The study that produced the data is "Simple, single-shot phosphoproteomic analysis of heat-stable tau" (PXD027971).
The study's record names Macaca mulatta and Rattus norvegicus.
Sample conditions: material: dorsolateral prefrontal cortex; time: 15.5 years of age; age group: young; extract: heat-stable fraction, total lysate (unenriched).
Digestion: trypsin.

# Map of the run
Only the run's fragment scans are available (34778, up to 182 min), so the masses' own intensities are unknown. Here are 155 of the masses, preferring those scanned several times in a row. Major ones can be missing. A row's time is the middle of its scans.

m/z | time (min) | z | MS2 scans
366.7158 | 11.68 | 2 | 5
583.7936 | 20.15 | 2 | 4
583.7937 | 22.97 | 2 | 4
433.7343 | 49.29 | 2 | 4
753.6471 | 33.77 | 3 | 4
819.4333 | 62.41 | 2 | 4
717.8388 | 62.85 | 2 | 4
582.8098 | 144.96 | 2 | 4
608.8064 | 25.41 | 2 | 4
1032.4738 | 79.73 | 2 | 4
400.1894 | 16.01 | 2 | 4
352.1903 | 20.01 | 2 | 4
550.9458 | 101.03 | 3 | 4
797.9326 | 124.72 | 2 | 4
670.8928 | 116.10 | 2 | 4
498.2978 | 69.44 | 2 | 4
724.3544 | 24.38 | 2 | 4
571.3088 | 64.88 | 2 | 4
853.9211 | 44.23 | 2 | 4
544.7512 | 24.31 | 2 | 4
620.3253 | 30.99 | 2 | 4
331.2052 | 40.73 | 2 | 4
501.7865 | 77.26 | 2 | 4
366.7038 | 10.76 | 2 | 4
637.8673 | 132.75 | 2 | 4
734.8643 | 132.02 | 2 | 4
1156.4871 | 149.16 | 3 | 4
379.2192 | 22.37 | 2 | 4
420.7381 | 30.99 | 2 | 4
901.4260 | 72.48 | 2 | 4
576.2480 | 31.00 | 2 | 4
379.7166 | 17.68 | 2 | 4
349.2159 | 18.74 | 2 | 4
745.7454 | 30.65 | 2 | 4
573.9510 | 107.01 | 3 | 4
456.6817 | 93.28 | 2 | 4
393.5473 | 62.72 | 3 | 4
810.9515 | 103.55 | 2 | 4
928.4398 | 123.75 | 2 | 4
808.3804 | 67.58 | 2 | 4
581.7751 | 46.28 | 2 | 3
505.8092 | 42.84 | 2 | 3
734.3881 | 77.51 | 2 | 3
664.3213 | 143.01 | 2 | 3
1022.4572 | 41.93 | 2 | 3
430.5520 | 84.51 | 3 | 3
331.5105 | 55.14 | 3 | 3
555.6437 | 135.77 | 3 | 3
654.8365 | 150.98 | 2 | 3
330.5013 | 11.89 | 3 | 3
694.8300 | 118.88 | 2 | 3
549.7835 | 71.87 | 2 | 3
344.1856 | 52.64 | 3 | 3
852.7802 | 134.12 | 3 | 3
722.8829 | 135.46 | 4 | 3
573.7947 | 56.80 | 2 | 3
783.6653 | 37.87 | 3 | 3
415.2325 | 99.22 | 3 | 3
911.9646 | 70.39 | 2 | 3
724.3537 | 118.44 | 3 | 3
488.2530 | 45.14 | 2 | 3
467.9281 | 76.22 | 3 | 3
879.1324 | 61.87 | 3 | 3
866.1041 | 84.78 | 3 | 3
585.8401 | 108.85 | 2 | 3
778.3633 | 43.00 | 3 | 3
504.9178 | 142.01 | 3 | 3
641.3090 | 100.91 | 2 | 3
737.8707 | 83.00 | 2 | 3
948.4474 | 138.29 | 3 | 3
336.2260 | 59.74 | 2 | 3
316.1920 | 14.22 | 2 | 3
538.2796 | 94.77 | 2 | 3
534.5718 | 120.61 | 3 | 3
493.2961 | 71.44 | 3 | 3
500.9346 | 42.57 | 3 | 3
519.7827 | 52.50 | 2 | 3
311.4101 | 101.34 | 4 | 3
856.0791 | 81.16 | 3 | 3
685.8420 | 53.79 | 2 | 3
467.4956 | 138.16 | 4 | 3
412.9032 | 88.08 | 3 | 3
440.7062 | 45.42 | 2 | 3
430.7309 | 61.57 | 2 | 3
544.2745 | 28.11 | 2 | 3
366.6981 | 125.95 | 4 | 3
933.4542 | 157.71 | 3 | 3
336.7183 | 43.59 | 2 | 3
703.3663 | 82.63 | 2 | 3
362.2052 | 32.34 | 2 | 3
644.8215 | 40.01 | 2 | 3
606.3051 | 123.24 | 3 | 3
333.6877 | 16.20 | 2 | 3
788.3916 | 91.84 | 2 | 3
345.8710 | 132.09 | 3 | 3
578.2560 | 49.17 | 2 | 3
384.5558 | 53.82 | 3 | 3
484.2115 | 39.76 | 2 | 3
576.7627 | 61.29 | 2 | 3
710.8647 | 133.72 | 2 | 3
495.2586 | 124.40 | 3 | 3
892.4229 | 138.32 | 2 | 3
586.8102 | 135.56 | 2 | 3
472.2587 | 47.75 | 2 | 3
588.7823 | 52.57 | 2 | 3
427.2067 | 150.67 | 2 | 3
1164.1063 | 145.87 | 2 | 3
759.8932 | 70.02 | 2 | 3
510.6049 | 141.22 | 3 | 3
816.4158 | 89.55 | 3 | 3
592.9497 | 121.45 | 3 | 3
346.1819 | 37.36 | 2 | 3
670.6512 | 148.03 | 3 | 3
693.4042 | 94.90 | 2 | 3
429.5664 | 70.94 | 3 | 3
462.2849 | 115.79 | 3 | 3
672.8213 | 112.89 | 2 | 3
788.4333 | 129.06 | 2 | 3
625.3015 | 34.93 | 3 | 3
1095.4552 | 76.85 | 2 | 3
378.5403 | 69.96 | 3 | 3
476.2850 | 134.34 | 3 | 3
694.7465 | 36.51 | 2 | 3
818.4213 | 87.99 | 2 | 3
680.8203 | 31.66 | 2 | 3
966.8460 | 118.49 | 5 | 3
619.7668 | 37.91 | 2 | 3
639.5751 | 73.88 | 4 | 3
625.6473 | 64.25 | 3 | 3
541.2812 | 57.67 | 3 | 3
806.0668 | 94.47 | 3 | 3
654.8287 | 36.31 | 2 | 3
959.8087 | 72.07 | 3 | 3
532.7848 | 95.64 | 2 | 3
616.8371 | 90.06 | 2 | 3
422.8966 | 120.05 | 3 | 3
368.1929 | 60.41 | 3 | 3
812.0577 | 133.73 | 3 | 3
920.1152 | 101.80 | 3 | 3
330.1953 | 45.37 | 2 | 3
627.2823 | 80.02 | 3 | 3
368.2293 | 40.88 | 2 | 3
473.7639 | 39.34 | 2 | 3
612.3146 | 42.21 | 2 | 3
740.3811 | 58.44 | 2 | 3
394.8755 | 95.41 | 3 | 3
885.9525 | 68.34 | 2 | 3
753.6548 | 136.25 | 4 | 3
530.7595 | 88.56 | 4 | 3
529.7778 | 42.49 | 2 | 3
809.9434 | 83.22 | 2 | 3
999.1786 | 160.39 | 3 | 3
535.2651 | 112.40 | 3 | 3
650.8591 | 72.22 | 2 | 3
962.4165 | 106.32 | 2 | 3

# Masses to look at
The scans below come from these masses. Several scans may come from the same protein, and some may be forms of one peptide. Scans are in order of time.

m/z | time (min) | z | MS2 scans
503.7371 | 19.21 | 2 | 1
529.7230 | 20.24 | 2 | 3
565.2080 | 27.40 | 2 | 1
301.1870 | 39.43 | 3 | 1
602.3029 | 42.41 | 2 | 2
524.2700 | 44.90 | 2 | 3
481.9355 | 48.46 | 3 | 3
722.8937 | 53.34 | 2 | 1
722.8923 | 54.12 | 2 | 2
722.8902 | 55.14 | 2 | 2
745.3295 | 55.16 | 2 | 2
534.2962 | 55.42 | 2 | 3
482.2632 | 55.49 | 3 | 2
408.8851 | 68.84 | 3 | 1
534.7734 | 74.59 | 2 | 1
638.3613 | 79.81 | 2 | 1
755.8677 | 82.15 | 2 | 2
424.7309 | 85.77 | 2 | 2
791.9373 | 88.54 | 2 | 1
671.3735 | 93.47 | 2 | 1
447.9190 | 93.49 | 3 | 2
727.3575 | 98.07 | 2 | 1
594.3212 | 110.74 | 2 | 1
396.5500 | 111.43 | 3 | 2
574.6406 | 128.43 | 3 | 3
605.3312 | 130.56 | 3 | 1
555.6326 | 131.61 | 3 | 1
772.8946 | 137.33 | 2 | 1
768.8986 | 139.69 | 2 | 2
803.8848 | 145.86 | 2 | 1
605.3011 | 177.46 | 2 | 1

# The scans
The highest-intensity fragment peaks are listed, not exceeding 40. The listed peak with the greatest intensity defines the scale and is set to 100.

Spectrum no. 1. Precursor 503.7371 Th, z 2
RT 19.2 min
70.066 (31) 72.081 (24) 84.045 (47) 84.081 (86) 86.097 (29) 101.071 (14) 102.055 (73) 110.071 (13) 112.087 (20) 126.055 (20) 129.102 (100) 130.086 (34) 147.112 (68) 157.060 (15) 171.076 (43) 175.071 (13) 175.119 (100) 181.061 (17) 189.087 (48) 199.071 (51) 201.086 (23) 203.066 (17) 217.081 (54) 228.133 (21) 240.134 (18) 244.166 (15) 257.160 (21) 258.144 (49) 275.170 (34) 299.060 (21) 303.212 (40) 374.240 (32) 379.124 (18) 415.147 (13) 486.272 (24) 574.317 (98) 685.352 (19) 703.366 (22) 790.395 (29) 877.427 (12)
Plausible peptides:
#1 ESSEAEVQK	0.99
Protein: BAT2 N-terminal domain-containing protein (EGK_01965, G7MFB9)
Fragment assignments: y1 at 147.112, y2 at 275.170, y3 at 374.240, y5 at 574.317, y6 at 703.366, y7 at 790.395, y8 at 877.427, b2 at 217.081, y1-18 at 129.102, y1-17 at 130.086, y2-18 at 257.160, y2-17 at 258.144, y6-18 at 685.352, b2-18 at 199.071, b4-18 at 415.147, a1 at 102.055, a2 at 189.087, SS-18 internal at 157.060, SS internal at 175.071, EA internal at 201.086, VQ internal at 228.133, imm. V at 72.081, imm. E-18 at 84.045, imm. K-17 at 84.081, imm. Q at 101.071

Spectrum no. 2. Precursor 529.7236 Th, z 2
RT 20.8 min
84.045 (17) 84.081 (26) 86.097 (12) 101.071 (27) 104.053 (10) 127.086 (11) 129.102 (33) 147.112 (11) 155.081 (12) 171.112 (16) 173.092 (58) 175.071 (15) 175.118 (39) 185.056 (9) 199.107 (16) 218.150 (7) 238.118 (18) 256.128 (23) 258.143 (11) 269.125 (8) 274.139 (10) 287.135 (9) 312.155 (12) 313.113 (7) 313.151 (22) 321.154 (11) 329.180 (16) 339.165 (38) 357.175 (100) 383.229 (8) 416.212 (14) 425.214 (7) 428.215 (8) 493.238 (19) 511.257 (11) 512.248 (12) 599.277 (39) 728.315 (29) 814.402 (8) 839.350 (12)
Plausible peptides:
#1 DSQESSSYR	0.99
Protein: LIM and SH3 domain protein 1 (LASP1, F7CPT5)
Fragment assignments: y1 at 175.118, y3 at 425.214, y4 at 512.248, y5 at 599.277, y6 at 728.315, y2-17 at 321.154, y7-17 at 839.350, b2-18 at 185.056, b3-18 at 313.113, a2 at 175.071, imm. E-18 at 84.045, imm. Q at 101.071

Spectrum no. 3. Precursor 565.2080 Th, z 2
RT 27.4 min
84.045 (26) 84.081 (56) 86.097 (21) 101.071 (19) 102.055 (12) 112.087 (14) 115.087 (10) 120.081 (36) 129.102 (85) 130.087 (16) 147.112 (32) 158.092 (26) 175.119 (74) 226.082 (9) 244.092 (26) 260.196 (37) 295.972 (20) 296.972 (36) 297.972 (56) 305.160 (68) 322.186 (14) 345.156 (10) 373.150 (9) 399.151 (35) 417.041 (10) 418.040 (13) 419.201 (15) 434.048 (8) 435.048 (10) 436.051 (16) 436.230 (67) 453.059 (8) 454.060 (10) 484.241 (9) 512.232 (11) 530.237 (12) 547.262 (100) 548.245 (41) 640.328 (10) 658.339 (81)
Plausible peptides: unknown

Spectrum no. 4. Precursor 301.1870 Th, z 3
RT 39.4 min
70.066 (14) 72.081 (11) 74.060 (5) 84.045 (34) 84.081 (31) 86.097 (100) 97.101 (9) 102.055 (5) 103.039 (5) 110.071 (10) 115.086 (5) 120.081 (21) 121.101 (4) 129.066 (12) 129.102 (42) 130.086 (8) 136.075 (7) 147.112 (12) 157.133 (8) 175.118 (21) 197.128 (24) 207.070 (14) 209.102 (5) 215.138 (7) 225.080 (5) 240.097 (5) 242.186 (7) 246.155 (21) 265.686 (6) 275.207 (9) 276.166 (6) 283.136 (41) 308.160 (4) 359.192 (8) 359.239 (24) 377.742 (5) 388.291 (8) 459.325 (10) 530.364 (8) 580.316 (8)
Plausible peptides: none found

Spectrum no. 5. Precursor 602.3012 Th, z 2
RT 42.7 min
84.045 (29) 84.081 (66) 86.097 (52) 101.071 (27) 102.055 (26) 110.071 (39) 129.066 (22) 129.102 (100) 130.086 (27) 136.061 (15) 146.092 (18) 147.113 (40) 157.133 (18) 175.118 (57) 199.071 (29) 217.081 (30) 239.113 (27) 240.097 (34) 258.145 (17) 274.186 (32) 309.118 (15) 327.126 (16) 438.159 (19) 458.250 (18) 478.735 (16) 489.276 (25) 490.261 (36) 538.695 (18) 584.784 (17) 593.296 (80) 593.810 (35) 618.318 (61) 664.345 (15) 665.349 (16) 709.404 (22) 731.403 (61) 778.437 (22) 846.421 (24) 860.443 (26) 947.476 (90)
Plausible peptides:
#1 QQSELQSQ[+0.9840]VR	0.65
#2 QQSELQ[+0.9840]SQVR	0.30
Positional isomers that this scan does not fully resolve.
Protein: LIM and SH3 domain protein 1 (LASP1, F7CPT5)
Fragment assignments (first sequence): y1 at 175.118, y2 at 274.186, y4 at 490.261, y5 at 618.318, y6 at 731.403, y7 at 860.443, y8 at 947.476, b2-18 at 239.113, b2-17 at 240.097, b3-17 at 327.126, a1 at 101.071, parent-18^2 at 593.296, SE-18 internal at 199.071, SE internal at 217.081, imm. E-18 at 84.045, imm. L/I at 86.097, imm. E at 102.055

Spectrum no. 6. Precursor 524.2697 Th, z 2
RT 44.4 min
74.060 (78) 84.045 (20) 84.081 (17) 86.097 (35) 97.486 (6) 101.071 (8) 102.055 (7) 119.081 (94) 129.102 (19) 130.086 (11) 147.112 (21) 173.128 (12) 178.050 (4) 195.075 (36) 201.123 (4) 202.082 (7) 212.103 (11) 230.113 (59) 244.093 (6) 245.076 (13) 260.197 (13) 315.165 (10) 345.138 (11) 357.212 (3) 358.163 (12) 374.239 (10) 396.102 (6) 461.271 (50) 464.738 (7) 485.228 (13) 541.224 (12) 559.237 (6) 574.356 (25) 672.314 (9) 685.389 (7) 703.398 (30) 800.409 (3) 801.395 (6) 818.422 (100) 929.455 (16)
Plausible peptides:
#1 TQDQ[+0.9840]ISNIK	0.99
Protein: LIM and SH3 domain protein 1 (LASP1, F7CPT5)
Fragment assignments: y1 at 147.112, y2 at 260.197, y3 at 374.239, y4 at 461.271, y5 at 574.356, y6 at 703.398, y7 at 818.422, b2 at 230.113, b3 at 345.138, y1-18 at 129.102, y1-17 at 130.086, y3-17 at 357.212, y6-18 at 685.389, y7-18 at 800.409, y7-17 at 801.395, y8-17 at 929.455, y8-18^2 at 464.738, b2-18 at 212.103, a1 at 74.060, IS-28 internal at 173.128, IS internal at 201.123, SN internal at 202.082, QD internal at 244.093, DQ[+0.9840] internal at 245.076, ISN internal at 315.165, DQ[+0.9840]I internal at 358.163, imm. Q-17 at 84.045, imm. K-17 at 84.081, imm. L/I at 86.097, imm. Q at 101.071

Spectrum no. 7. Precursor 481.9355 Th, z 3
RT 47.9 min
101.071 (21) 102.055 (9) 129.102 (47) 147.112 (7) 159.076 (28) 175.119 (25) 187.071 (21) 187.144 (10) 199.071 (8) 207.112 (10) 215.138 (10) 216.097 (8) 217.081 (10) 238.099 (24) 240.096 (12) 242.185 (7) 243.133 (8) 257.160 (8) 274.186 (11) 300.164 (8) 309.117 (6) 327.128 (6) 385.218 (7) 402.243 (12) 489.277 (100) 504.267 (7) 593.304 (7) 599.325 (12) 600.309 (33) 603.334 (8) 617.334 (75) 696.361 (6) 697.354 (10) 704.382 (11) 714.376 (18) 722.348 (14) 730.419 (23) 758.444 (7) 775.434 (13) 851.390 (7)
Plausible peptides:
#1 LKQQSELQSQVR	0.98
Protein: LIM and SH3 domain protein 1 (LASP1, F7CPT5)
Fragment assignments: y1 at 175.119, y2 at 274.186, y3 at 402.243, y4 at 489.277, y5 at 617.334, y6 at 730.419, b2 at 242.185, b6 at 714.376, y2-17 at 257.160, y3-17 at 385.218, y5-18 at 599.325, y5-17 at 600.309, y5-18^2 at 300.164, b6-18 at 696.361, b6-17 at 697.354, SE-18 internal at 199.071, EL-28 internal at 215.138, QS internal at 216.097, SE internal at 217.081, EL internal at 243.133, imm. Q at 101.071, imm. E at 102.055

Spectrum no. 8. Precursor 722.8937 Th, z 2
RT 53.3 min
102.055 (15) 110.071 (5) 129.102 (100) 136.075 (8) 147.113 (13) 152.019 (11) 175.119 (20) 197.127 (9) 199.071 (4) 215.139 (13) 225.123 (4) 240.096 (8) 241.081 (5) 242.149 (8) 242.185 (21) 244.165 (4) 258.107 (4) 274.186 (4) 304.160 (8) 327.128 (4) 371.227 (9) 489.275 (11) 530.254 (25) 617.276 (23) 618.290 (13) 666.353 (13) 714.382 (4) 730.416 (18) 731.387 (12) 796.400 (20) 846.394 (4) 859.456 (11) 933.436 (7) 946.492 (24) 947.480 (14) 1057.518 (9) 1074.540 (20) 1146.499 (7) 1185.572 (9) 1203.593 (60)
Compared with scan 7, the neutral mass is about 0.99 Da heavier. Recurring here: scan 7's b2, y1, y2, y4 and y6.
Plausible peptides:
#1 LKQ[+0.9840]QSELQSQVR	0.99
Protein: LIM and SH3 domain protein 1 (LASP1, F7CPT5)
Fragment assignments: y1 at 175.119, y2 at 274.186, y4 at 489.275, y6 at 730.416, y7 at 859.456, y8 at 946.492, y9 at 1074.540, y10 at 1203.593, y11^2 at 666.353, b2 at 242.185, b3 at 371.227, y9-17 at 1057.518, y10-18 at 1185.572, parent-17^2 at 714.382, LQ internal at 242.149, Q[+0.9840]Q internal at 258.107, imm. E at 102.055

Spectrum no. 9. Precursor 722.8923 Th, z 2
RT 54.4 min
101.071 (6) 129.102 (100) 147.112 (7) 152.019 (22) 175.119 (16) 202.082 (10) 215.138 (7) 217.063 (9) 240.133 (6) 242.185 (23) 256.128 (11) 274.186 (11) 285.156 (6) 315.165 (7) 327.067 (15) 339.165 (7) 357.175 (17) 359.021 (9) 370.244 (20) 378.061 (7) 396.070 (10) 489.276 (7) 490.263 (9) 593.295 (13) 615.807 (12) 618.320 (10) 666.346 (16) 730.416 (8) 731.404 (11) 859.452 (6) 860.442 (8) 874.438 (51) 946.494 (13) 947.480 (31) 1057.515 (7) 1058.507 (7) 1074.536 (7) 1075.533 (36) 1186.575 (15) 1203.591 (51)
Same precursor as scan 8. A modification may sit on another residue here, which would move the fragments between the two sites. Recurring here: that scan's b2, y1, y2, y4, y10 and y11^2.
Plausible peptides:
#1 LKQQSELQ[+0.9840]SQVR	0.65
#2 LKQQSELQSQ[+0.9840]VR	0.35
Positional isomers that this scan does not fully resolve.
Protein: LIM and SH3 domain protein 1 (LASP1, F7CPT5)
Fragment assignments (first sequence): y1 at 175.119, y2 at 274.186, y4 at 489.276, y5 at 618.320, y6 at 731.404, y7 at 860.442, y8 at 947.480, y9 at 1075.533, y10 at 1203.591, y11^2 at 666.346, b2 at 242.185, b3 at 370.244, y9-18 at 1057.515, y9-17 at 1058.507, y10-17 at 1186.575, y10-18^2 at 593.295, SQV internal at 315.165, imm. Q at 101.071

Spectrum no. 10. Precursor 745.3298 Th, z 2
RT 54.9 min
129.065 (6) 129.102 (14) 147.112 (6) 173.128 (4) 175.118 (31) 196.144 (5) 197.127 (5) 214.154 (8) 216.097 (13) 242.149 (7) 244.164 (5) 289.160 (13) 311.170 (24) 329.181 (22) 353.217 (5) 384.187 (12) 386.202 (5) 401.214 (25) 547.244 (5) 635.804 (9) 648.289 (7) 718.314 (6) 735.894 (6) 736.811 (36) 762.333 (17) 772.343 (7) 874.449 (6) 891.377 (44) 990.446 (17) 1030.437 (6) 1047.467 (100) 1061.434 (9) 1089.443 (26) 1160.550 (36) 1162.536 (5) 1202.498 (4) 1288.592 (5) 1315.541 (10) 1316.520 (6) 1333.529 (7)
Plausible peptides:
#1 RMGPSGGEGMEPER	0.90
Protein: LIM and SH3 domain protein 1 (LASP1, F7CPT5)
Fragment assignments: y1 at 175.118, y3 at 401.214, y6 at 718.314, y12 at 1202.498, y13 at 1333.529, b8 at 772.343, b11 at 1089.443, b13 at 1315.541, y3-17 at 384.187, y10-18 at 1030.437, y13-17 at 1316.520, parent-17^2 at 736.811

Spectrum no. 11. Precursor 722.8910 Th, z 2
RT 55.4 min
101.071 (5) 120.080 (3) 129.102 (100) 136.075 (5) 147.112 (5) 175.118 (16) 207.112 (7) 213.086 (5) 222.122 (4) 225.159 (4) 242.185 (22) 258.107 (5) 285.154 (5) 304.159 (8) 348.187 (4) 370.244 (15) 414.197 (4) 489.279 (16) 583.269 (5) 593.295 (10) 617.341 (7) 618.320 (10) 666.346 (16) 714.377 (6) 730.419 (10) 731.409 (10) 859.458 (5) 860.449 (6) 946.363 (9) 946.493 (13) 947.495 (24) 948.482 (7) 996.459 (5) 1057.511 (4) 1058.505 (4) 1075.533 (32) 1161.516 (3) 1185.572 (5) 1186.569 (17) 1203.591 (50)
The same precursor as scan 8, but 2 min later. A modification may sit on another residue here, which would move the fragments between the two sites. Shared peaks include that scan's b2, y1, y4, y6, y7, y8, y10 and y11^2.
Plausible peptides:
#1 LKQQ[+0.9840]SELQSQVR	0.75
#2 LKQQSELQ[+0.9840]SQVR	0.25
Positional isomers that this scan does not fully resolve.
Protein: LIM and SH3 domain protein 1 (LASP1, F7CPT5)
Fragment assignments (first sequence): y1 at 175.118, y4 at 489.279, y6 at 730.419, y7 at 859.458, y8 at 946.493, y9 at 1075.533, y10 at 1203.591, y11^2 at 666.346, b2 at 242.185, b3 at 370.244, y9-17 at 1058.505, y10-18 at 1185.572, y10-17 at 1186.569, y10-18^2 at 593.295, b2-17 at 225.159, parent-17^2 at 714.377, QQ[+0.9840] internal at 258.107, imm. Q at 101.071

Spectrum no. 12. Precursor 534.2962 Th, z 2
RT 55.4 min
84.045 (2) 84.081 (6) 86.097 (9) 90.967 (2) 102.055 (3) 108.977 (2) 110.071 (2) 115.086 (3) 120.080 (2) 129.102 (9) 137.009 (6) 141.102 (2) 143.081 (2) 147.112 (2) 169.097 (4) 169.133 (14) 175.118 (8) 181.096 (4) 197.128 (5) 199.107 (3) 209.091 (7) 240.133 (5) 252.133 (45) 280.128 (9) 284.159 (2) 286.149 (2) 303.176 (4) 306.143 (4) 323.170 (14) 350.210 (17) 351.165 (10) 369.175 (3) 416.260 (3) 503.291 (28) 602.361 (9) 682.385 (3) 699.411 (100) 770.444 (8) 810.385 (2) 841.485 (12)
Plausible peptides:
#1 EPAAPVSIQR	0.99
Protein: LIM and SH3 domain protein 1 (LASP1, F7CPT5)
Fragment assignments: y1 at 175.118, y2 at 303.176, y3 at 416.260, y4 at 503.291, y5 at 602.361, y6 at 699.411, y6^2 at 350.210, y7 at 770.444, y8 at 841.485, b4 at 369.175, y2-17 at 286.149, y6-17 at 682.385, b2-18 at 209.091, b3-18 at 280.128, b4-18 at 351.165, a1 at 102.055, a2 at 199.107, AA-28 internal at 115.086, PA-28 internal at 141.102, AA internal at 143.081, PA internal at 169.097, PV-28 internal at 169.133, PV internal at 197.128, PAA internal at 240.133, PVS internal at 284.159, imm. E-18 at 84.045, imm. L/I at 86.097

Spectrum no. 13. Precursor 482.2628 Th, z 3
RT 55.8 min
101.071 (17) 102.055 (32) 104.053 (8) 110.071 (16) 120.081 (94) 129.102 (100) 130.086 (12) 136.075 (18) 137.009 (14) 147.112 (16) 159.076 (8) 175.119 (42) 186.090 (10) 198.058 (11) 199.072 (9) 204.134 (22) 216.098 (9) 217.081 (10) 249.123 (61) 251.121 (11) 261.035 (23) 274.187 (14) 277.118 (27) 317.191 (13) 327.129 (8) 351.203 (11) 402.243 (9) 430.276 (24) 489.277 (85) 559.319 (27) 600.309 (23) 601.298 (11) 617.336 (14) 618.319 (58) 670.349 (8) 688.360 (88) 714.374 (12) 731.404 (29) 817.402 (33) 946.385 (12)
The same neutral mass as scan 8, in a different charge state, but 2 min later. A modification may sit on another residue here, which would move the fragments between the two sites. Shared peaks include that scan's y1, y2 and y4.
Plausible peptides:
#1 LKQQSELQ[+0.9840]SQVR	0.98
Protein: LIM and SH3 domain protein 1 (LASP1, F7CPT5)
Fragment assignments: y1 at 175.119, y2 at 274.187, y3 at 402.243, y4 at 489.277, y5 at 618.319, y6 at 731.404, b6 at 714.374, y5-18 at 600.309, y5-17 at 601.298, imm. Q at 101.071, imm. E at 102.055

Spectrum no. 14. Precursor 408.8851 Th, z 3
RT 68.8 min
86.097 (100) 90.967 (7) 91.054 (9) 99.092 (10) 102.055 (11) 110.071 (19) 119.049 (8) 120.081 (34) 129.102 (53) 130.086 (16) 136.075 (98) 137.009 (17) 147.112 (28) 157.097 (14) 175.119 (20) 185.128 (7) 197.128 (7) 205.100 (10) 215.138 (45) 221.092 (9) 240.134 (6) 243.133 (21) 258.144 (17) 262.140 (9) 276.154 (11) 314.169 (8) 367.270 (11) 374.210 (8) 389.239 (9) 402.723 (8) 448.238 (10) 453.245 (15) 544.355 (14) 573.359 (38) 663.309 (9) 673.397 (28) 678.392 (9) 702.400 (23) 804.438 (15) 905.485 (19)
Plausible peptides:
#1 YGVTMEQIKR	0.99
Protein: LysM and putative peptidoglycan-binding domain-containing protein 1 (LYSMD1, H9Z8T1)
Fragment assignments: y1 at 175.119, y4 at 544.355, y5 at 673.397, y6 at 804.438, y6^2 at 402.723, y7 at 905.485, y7^2 at 453.245, b2 at 221.092, GV-28 internal at 129.102, GV internal at 157.097, GVT-18 internal at 240.134, GVT internal at 258.144, imm. L/I at 86.097, imm. E at 102.055, imm. Y at 136.075

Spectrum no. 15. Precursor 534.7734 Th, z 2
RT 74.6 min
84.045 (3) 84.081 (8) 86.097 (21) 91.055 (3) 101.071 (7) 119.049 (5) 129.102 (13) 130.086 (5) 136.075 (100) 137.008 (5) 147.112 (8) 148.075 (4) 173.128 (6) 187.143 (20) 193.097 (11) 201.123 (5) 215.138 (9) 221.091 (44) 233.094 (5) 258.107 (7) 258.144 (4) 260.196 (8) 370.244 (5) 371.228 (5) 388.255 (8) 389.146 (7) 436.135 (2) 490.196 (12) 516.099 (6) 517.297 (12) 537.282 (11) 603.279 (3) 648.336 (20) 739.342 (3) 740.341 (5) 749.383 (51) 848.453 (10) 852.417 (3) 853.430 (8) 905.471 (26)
Against scan 14, the neutral mass is about 156.10 Da lighter. The peaks in common include that scan's b2. Moved by the same mass: scan 14's y4 to 388.255 (y3 here), y5 to 517.297 (y4 here), y6 to 648.336 (y5 here), y7 to 749.383 (y6 here).
Plausible peptides:
#1 YGVTMEQIK	0.99
Protein: LysM and putative peptidoglycan-binding domain-containing protein 1 (LYSMD1, H9Z8T1)
Fragment assignments: y1 at 147.112, y2 at 260.196, y3 at 388.255, y4 at 517.297, y5 at 648.336, y6 at 749.383, y7 at 848.453, y8 at 905.471, b2 at 221.091, y1-18 at 129.102, y1-17 at 130.086, y3-18 at 370.244, y3-17 at 371.228, a2 at 193.097, VT-28 internal at 173.128, VT internal at 201.123, TM internal at 233.094, EQ internal at 258.107, GVT internal at 258.144, MEQ internal at 389.146, TMEQ internal at 490.196, imm. E-18 at 84.045, imm. K-17 at 84.081, imm. L/I at 86.097, imm. Q at 101.071, imm. Y at 136.075

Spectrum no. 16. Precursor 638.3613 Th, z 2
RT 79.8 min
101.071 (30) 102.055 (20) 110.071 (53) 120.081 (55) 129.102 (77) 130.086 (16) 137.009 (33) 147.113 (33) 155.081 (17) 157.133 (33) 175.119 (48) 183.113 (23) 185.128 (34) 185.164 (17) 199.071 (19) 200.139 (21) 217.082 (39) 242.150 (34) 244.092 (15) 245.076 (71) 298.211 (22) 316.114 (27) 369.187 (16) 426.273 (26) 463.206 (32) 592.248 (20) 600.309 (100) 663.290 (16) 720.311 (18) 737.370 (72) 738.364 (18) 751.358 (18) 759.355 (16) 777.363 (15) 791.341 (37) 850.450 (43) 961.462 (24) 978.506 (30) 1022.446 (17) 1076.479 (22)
Plausible peptides:
#1 ALLQIHPEAQR	0.99
Protein: FLYWCH family member 2 (FLYWCH2, A0A5F8ALW1)
Fragment assignments: y1 at 175.119, y5 at 600.309, y6 at 737.370, y6^2 at 369.187, y7 at 850.450, y8 at 978.506, b2 at 185.128, b3 at 298.211, b4 at 426.273, a2 at 157.133, imm. Q at 101.071, imm. E at 102.055, imm. H at 110.071

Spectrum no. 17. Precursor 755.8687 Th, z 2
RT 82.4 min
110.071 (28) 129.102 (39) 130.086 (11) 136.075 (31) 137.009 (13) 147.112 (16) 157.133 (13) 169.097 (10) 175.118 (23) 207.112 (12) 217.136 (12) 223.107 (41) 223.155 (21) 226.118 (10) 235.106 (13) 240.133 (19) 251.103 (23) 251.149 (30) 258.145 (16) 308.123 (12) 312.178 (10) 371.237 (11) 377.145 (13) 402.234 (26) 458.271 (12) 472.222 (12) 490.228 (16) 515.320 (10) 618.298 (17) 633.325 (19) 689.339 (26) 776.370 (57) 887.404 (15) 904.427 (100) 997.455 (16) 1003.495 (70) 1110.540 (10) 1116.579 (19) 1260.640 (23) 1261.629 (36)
Plausible peptides:
#1 SYGSLVQSAC[+57.0215]SPVR	0.99
Protein: LysM and putative peptidoglycan-binding domain-containing protein 1 (LYSMD1, H9Z8T1)
Fragment assignments: y1 at 175.118, y3 at 371.237, y4 at 458.271, y5 at 618.298, y6 at 689.339, y7 at 776.370, y8 at 904.427, y9 at 1003.495, y10 at 1116.579, y12 at 1260.640, b2 at 251.103, b3 at 308.123, y8-17 at 887.404, b4-18 at 377.145, b5-18 at 490.228, a2 at 223.107, GSL-18 internal at 240.133, GSL internal at 258.145, imm. Y at 136.075

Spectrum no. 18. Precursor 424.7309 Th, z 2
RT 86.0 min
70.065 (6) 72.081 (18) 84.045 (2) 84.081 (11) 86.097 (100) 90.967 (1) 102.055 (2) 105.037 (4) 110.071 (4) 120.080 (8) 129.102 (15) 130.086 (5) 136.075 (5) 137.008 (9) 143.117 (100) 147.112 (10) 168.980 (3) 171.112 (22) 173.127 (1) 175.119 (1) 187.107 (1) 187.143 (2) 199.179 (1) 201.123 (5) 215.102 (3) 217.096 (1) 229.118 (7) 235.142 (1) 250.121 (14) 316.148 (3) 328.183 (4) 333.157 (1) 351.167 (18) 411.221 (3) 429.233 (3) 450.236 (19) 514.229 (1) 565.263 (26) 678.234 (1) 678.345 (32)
Plausible peptides:
#1 GLLDVTCK	0.99
Protein: S-phase kinase-associated protein 1 (Skp1, Q6PEC4, Rattus norvegicus)
Fragment assignments: y1 at 147.112, y2 at 250.121, y3 at 351.167, y4 at 450.236, y5 at 565.263, y6 at 678.345, b2 at 171.112, y1-18 at 129.102, y1-17 at 130.086, y3-18 at 333.157, a2 at 143.117, VT-28 internal at 173.127, DV-28 internal at 187.107, VT internal at 201.123, DV internal at 215.102, LD internal at 229.118, DVT internal at 316.148, LDV internal at 328.183, LDVT internal at 429.233, imm. V at 72.081, imm. K-17 at 84.081, imm. L/I at 86.097

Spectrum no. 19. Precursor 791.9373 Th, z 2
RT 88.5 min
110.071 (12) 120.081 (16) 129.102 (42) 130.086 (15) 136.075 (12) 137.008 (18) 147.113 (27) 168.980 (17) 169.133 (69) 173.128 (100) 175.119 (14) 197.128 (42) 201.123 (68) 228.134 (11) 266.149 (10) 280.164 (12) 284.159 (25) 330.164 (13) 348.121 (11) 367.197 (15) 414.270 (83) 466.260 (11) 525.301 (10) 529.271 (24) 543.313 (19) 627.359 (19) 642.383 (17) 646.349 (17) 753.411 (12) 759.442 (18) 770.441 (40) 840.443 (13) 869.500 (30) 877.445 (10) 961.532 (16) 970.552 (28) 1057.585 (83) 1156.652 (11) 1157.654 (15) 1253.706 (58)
Plausible peptides:
#1 SLEPVSTVQVEPAVK	0.99
Protein: BAT2 N-terminal domain-containing protein (EGK_01965, G7MFB9)
Fragment assignments: y1 at 147.113, y4 at 414.270, y5 at 543.313, y6 at 642.383, y7 at 770.441, y8 at 869.500, y9 at 970.552, y10 at 1057.585, y11 at 1156.652, y12 at 1253.706, y12^2 at 627.359, b2 at 201.123, b3 at 330.164, y1-18 at 129.102, y1-17 at 130.086, y5-18 at 525.301, y7-17 at 753.411, a2 at 173.128, PV-28 internal at 169.133, PV internal at 197.128, VQ internal at 228.134, PVS-18 internal at 266.149, PVS internal at 284.159, y11 isotope at 1157.654

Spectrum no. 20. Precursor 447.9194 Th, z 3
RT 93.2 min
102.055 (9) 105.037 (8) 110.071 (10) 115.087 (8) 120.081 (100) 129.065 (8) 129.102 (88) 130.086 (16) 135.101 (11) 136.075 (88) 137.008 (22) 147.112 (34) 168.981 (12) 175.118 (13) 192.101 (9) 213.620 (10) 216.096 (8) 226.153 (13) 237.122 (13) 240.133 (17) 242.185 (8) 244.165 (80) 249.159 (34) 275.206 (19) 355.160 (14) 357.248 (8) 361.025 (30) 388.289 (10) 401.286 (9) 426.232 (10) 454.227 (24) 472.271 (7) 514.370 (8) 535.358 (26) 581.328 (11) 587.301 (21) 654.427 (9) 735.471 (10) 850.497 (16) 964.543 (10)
Plausible peptides:
#1 LYTNDSIFLKK	0.99
Protein: LysM and putative peptidoglycan-binding domain-containing protein 1 (LYSMD1, H9Z8T1)
Fragment assignments: y1 at 147.112, y2 at 275.206, y3 at 388.289, y4 at 535.358, y6 at 735.471, y7 at 850.497, y8 at 964.543, y1-18 at 129.102, y1-17 at 130.086, a2 at 249.159, TN internal at 216.096, LK internal at 242.185, imm. F at 120.081, imm. Y at 136.075

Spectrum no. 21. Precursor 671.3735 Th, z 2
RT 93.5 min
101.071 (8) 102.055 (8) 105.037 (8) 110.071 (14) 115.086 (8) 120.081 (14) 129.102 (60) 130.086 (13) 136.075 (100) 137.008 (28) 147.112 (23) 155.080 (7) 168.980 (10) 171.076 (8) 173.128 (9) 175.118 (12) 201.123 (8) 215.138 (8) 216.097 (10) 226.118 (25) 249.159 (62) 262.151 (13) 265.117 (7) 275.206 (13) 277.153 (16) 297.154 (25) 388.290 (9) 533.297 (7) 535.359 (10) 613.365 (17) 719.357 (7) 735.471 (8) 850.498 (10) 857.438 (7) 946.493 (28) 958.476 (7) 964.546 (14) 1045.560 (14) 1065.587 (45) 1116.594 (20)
The same neutral mass as scan 20, at another charge and at about the same time. Recurring here: that scan's y1, y2, y3, y4, y6, y7 and y8.
Plausible peptides:
#1 LYTNDSIFLKK	0.99
Protein: LysM and putative peptidoglycan-binding domain-containing protein 1 (LYSMD1, H9Z8T1)
Fragment assignments: y1 at 147.112, y2 at 275.206, y3 at 388.290, y4 at 535.359, y6 at 735.471, y7 at 850.498, y8 at 964.546, y9 at 1065.587, y9^2 at 533.297, b2 at 277.153, y1-18 at 129.102, y1-17 at 130.086, a2 at 249.159, SI-28 internal at 173.128, SI internal at 201.123, TN internal at 216.097, YT internal at 265.117, imm. F at 120.081, imm. Y at 136.075

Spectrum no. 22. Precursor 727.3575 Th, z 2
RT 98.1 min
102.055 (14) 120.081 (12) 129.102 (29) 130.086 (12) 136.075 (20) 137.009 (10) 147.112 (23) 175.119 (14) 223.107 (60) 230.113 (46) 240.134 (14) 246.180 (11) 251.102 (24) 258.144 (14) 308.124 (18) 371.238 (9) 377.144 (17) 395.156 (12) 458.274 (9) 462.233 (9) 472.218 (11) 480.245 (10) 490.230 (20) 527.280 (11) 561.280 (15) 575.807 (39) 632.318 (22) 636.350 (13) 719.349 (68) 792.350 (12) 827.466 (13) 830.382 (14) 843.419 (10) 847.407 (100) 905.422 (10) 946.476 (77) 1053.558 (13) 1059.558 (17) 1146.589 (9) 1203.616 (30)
Against scan 17, the neutral mass is about 57.02 Da lighter. Recurring here: that scan's b2, b3, y1, y3 and y4. Shifted by that mass: scan 17's y5 to 561.280, y6 to 632.318, y7 to 719.349, y8 to 847.407, y9 to 946.476.
Plausible peptides:
#1 SYGSLVQSACSPVR	0.99
Protein: LysM and putative peptidoglycan-binding domain-containing protein 1 (LYSMD1, H9Z8T1)
Fragment assignments: y1 at 175.119, y3 at 371.238, y4 at 458.274, y5 at 561.280, y6 at 632.318, y7 at 719.349, y8 at 847.407, y9 at 946.476, y10 at 1059.558, y11 at 1146.589, y12 at 1203.616, b2 at 251.102, b3 at 308.124, b4 at 395.156, y8-17 at 830.382, b4-18 at 377.144, b5-18 at 490.230, a2 at 223.107, GSL-18 internal at 240.134, GSL internal at 258.144, imm. Y at 136.075

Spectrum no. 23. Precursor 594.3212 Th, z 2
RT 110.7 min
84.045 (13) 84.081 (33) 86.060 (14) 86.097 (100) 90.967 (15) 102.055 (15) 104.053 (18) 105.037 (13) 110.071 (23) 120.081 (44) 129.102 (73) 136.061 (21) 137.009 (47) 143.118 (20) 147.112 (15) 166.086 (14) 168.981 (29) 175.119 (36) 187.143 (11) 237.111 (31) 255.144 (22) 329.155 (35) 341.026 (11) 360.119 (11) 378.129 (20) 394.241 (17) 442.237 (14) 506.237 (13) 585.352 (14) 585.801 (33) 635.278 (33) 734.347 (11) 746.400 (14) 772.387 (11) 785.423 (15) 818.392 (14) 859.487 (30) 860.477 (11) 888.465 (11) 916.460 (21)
Plausible peptides:
#1 RGDLPFVMPR	0.99
Protein: Myosin-9 (MYH9, A0A1D5R5P8)
Fragment assignments: y1 at 175.119, y6 at 746.400, y7 at 859.487, b3 at 329.155, b4 at 442.237, b7 at 785.423, b8 at 916.460, y2-17 at 255.144, a8 at 888.465, parent-17^2 at 585.801, imm. L/I at 86.097, imm. M at 104.053, imm. F at 120.081

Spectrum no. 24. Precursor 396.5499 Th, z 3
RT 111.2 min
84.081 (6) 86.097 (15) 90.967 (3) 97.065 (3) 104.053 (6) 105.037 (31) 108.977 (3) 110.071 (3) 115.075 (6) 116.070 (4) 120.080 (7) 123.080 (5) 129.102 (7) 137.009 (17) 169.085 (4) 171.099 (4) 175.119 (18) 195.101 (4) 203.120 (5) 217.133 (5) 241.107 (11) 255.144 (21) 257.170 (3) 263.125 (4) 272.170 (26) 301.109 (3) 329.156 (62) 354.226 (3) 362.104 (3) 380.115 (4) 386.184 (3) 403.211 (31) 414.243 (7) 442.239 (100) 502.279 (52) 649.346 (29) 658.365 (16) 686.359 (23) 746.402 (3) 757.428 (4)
The same neutral mass as scan 23, at another charge and at about the same time. Shared peaks include scan 23's b3, b4, y1 and y6.
Plausible peptides:
#1 RGDLPFVMPR	0.99
Protein: Myosin-9 (MYH9, A0A1D5R5P8)
Fragment assignments: y1 at 175.119, y2 at 272.170, y3 at 403.211, y4 at 502.279, y5 at 649.346, y6 at 746.402, b3 at 329.156, b4 at 442.239, b6 at 686.359, y2-17 at 255.144, y3-17 at 386.184, a4 at 414.243, a6 at 658.365, imm. L/I at 86.097, imm. M at 104.053, imm. F at 120.080

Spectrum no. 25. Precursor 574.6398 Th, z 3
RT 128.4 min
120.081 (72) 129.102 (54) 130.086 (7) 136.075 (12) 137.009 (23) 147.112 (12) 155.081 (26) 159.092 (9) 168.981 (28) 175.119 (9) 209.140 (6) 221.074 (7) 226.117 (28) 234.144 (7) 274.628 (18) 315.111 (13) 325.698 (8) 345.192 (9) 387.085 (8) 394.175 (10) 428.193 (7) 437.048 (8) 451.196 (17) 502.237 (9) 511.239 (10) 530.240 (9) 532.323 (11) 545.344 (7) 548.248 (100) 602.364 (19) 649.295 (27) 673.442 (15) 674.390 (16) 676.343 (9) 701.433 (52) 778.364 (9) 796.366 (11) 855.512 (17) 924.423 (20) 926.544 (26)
Plausible peptides:
#1 KGVLFGVPGAFTPGC[+57.0215]SK	0.99
Protein: Peroxiredoxin-5 (PRDX5, A0A1D5QKF7)
Fragment assignments: y1 at 147.112, y2 at 234.144, y3 at 394.175, y4 at 451.196, y5 at 548.248, y5^2 at 274.628, y6 at 649.295, y7 at 796.366, y9 at 924.423, y10^2 at 511.239, b5 at 545.344, b6 at 602.364, b7 at 701.433, b9 at 855.512, b10 at 926.544, y1-18 at 129.102, y1-17 at 130.086, y5-18 at 530.240, y10-18^2 at 502.237, a7 at 673.442, PG internal at 155.081, PGA internal at 226.117, PGC[+57.0215] internal at 315.111, imm. F at 120.081

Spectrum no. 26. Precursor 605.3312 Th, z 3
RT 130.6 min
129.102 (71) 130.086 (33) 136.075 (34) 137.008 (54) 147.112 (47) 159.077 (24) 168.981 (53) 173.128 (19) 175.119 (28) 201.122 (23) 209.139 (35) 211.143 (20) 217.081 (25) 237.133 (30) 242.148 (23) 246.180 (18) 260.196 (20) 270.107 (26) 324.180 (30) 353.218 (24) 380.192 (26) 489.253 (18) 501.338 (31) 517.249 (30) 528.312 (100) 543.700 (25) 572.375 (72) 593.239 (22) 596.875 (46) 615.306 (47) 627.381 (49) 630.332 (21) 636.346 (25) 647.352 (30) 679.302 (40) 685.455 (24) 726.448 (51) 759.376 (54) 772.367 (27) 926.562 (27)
Plausible peptides:
#1 LEHHLEPGDTLAGLALK	0.99
Protein: LysM and putative peptidoglycan-binding domain-containing protein 1 (LYSMD1, H9Z8T1)
Fragment assignments: y1 at 147.112, y2 at 260.196, y5 at 501.338, y6 at 572.375, y7 at 685.455, y11^2 at 528.312, b3 at 380.192, b4 at 517.249, b5 at 630.332, b6 at 759.376, y1-18 at 129.102, y1-17 at 130.086, a4 at 489.253, LAG internal at 242.148, PGD internal at 270.107

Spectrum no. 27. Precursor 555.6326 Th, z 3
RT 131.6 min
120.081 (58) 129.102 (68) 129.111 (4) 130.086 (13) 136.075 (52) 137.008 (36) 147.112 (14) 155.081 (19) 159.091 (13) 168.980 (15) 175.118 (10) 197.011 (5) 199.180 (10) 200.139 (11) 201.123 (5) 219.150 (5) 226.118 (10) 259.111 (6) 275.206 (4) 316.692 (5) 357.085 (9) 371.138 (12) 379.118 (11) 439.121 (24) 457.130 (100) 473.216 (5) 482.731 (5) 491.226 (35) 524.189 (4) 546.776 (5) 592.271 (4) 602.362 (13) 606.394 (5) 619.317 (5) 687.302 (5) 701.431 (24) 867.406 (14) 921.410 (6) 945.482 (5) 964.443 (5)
Relative to scan 25, this peptide measures about 57.02 Da lighter. Shared peaks include that scan's b6, b7 and y1. Moved by the same mass, divided by the ion's charge: scan 25's y5 to 491.226, y6 to 592.271, y9 to 867.406, y10^2 to 482.731.
Plausible peptides:
#1 KGVLFGVPGAFTPGCSK	0.90
Protein: Peroxiredoxin-5 (PRDX5, A0A1D5QKF7)
Fragment assignments: y1 at 147.112, y5 at 491.226, y6 at 592.271, y9 at 867.406, y10 at 964.443, y10^2 at 482.731, b6 at 602.362, b7 at 701.431, y1-18 at 129.102, y1-17 at 130.086, y5-18 at 473.216, PGA internal at 226.118, imm. F at 120.081

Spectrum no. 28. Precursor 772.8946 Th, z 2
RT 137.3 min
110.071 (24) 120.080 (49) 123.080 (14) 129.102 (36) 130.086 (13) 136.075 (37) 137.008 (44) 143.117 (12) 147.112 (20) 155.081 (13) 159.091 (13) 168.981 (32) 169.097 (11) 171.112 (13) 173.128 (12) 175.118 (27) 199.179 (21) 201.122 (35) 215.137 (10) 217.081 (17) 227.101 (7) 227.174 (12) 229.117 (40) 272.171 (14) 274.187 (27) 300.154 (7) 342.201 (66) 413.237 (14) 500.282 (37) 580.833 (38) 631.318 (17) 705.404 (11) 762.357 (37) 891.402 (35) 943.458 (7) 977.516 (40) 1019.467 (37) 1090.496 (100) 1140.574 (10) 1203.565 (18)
Plausible peptides:
#1 LDLIAQQ[+0.9840]MMPEVR	0.98
Protein: V-type proton ATPase subunit E 1 (Atp6v1e1, Q6PCU2, Rattus norvegicus)
Fragment assignments: y1 at 175.118, y2 at 274.187, y4 at 500.282, y5 at 631.318, y6 at 762.357, y7 at 891.402, y8 at 1019.467, y9 at 1090.496, b2 at 229.117, b3 at 342.201, a2 at 201.122, LI-28 internal at 199.179, PE internal at 227.101, LI internal at 227.174, DLIA internal at 413.237

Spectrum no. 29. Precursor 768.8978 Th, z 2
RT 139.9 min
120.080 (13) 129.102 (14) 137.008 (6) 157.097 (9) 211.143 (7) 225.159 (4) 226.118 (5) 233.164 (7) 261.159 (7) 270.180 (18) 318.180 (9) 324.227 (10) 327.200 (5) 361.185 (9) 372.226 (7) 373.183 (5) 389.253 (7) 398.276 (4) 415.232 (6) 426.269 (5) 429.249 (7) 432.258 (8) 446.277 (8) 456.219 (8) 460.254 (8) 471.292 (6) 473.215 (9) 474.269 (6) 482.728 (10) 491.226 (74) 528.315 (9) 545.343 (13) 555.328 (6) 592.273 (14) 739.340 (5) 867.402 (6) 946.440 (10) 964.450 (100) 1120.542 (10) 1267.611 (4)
Against scan 27, the neutral mass is about 128.09 Da lighter. Recurring here: scan 27's y5, y6, y9, y10 and y10^2. Moved by the same mass: that scan's b6 to 474.269 (b5 here).
Plausible peptides:
#1 GVLFGVPGAFTPGCSK	0.99
Protein: Peroxiredoxin-5 (PRDX5, A0A1D5QKF7)
Fragment assignments: y5 at 491.226, y6 at 592.273, y7 at 739.340, y9 at 867.402, y10 at 964.450, y10^2 at 482.728, y12 at 1120.542, y13 at 1267.611, b2 at 157.097, b3 at 270.180, b5 at 474.269, y5-18 at 473.215, y10-18 at 946.440, b6-18 at 555.328, a2 at 129.102, a5 at 446.277, PGA internal at 226.118, LF-28 internal at 233.164, LF internal at 261.159, LFG internal at 318.180, PGAF internal at 373.183, imm. F at 120.080

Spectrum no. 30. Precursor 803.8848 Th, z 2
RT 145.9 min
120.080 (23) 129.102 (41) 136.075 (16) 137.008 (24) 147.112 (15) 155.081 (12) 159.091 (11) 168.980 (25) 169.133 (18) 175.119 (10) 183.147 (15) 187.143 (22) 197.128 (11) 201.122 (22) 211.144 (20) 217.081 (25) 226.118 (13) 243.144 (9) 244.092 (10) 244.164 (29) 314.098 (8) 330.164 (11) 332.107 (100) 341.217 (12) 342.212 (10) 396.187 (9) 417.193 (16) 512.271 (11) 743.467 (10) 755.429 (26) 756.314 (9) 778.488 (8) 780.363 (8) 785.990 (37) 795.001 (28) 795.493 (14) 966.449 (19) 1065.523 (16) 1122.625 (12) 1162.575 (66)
Plausible peptides:
#1 TDDIPVWDQ[+0.9840]EFLK	0.90
Protein: S-phase kinase-associated protein 1 (Skp1, Q6PEC4, Rattus norvegicus)
Fragment assignments: y1 at 147.112, y7 at 966.449, y8 at 1065.523, y9 at 1162.575, b2 at 217.081, b3 at 332.107, y1-18 at 129.102, b3-18 at 314.098, PVWDQ[+0.9840]E internal at 756.314, imm. F at 120.080, imm. W at 159.091

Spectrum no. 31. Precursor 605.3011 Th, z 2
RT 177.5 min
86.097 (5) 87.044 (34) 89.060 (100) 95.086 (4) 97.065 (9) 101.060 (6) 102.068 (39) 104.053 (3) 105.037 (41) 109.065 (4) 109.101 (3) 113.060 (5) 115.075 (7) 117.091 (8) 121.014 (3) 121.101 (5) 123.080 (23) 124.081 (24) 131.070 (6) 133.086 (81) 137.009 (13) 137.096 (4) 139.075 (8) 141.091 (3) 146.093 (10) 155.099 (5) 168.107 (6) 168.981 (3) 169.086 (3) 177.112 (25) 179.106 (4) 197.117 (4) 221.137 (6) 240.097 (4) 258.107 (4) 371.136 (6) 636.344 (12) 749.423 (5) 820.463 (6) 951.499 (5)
Plausible peptides: no peptide assigned

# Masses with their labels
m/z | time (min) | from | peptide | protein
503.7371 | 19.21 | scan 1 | ESSEAEVQK | BAT2 N-terminal domain-containing protein (G7MFB9)
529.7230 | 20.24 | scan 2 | DSQESSSYR | LASP1
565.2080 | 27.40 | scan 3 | unassigned | -
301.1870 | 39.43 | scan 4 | unassigned | -
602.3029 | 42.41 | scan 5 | QQSELQSQ[+0.9840]VR (site uncertain) | LASP1
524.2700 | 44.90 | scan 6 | TQDQ[+0.9840]ISNIK | LASP1
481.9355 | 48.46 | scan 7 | LKQQSELQSQVR | LASP1
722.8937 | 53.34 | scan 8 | LKQ[+0.9840]QSELQSQVR | LASP1
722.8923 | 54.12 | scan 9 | LKQQSELQ[+0.9840]SQVR (site uncertain) | LASP1
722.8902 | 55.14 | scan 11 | LKQQ[+0.9840]SELQSQVR (site uncertain) | LASP1
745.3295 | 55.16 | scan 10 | RMGPSGGEGMEPER | LASP1
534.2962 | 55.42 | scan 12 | EPAAPVSIQR | LASP1
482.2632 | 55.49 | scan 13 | LKQQSELQ[+0.9840]SQVR | LASP1
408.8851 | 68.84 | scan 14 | YGVTMEQIKR | LYSMD1
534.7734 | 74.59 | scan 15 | YGVTMEQIK | LYSMD1
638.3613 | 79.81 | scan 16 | ALLQIHPEAQR | FLYWCH2
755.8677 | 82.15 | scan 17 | SYGSLVQSAC[+57.0215]SPVR | LYSMD1
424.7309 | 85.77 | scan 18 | GLLDVTCK | Skp1
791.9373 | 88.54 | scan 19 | SLEPVSTVQVEPAVK | BAT2 N-terminal domain-containing protein (G7MFB9)
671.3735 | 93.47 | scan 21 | LYTNDSIFLKK | LYSMD1
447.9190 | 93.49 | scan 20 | LYTNDSIFLKK | LYSMD1
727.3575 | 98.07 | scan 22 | SYGSLVQSACSPVR | LYSMD1
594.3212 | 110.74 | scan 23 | RGDLPFVMPR | MYH9
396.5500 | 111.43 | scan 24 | RGDLPFVMPR | MYH9
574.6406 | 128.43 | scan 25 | KGVLFGVPGAFTPGC[+57.0215]SK | PRDX5
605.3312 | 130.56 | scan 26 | LEHHLEPGDTLAGLALK | LYSMD1
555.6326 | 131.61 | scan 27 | KGVLFGVPGAFTPGCSK | PRDX5
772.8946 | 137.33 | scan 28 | LDLIAQQ[+0.9840]MMPEVR | Atp6v1e1
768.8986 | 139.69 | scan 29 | GVLFGVPGAFTPGCSK | PRDX5
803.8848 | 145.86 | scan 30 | TDDIPVWDQ[+0.9840]EFLK | Skp1
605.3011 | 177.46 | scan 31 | unassigned | -

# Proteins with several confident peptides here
- Scans 1 and 19: 2 peptides of BAT2 N-terminal domain-containing protein (EGK_01965, G7MFB9). These scans cover residues 865-873 and 1106-1120 of its 2895 residues.
- Scans 2, 5, 6, 7, 8, 9, 10, 11, 12 and 13: 6 peptides of LIM and SH3 domain protein 1 (LASP1, F7CPT5). These scans cover residues 74-85, 113-121, 130-143, 145-153 and 188-197 of its 261 residues.
- Scans 14, 15, 17, 20, 21, 22 and 26: 5 peptides of LysM and putative peptidoglycan-binding domain-containing protein 1 (LYSMD1, H9Z8T1). These scans cover residues 23-36, 40-66 and 70-80 of its 227 residues.
- Scans 18 and 30: 2 peptides of S-phase kinase-associated protein 1 (Skp1, Q6PEC4, Rattus norvegicus). These scans cover residues 82-94 and 114-121 of its 163 residues.
- Scans 25, 27 and 29: 2 peptides of Peroxiredoxin-5 (PRDX5, A0A1D5QKF7). These scans cover residues 144-160 of its 272 residues.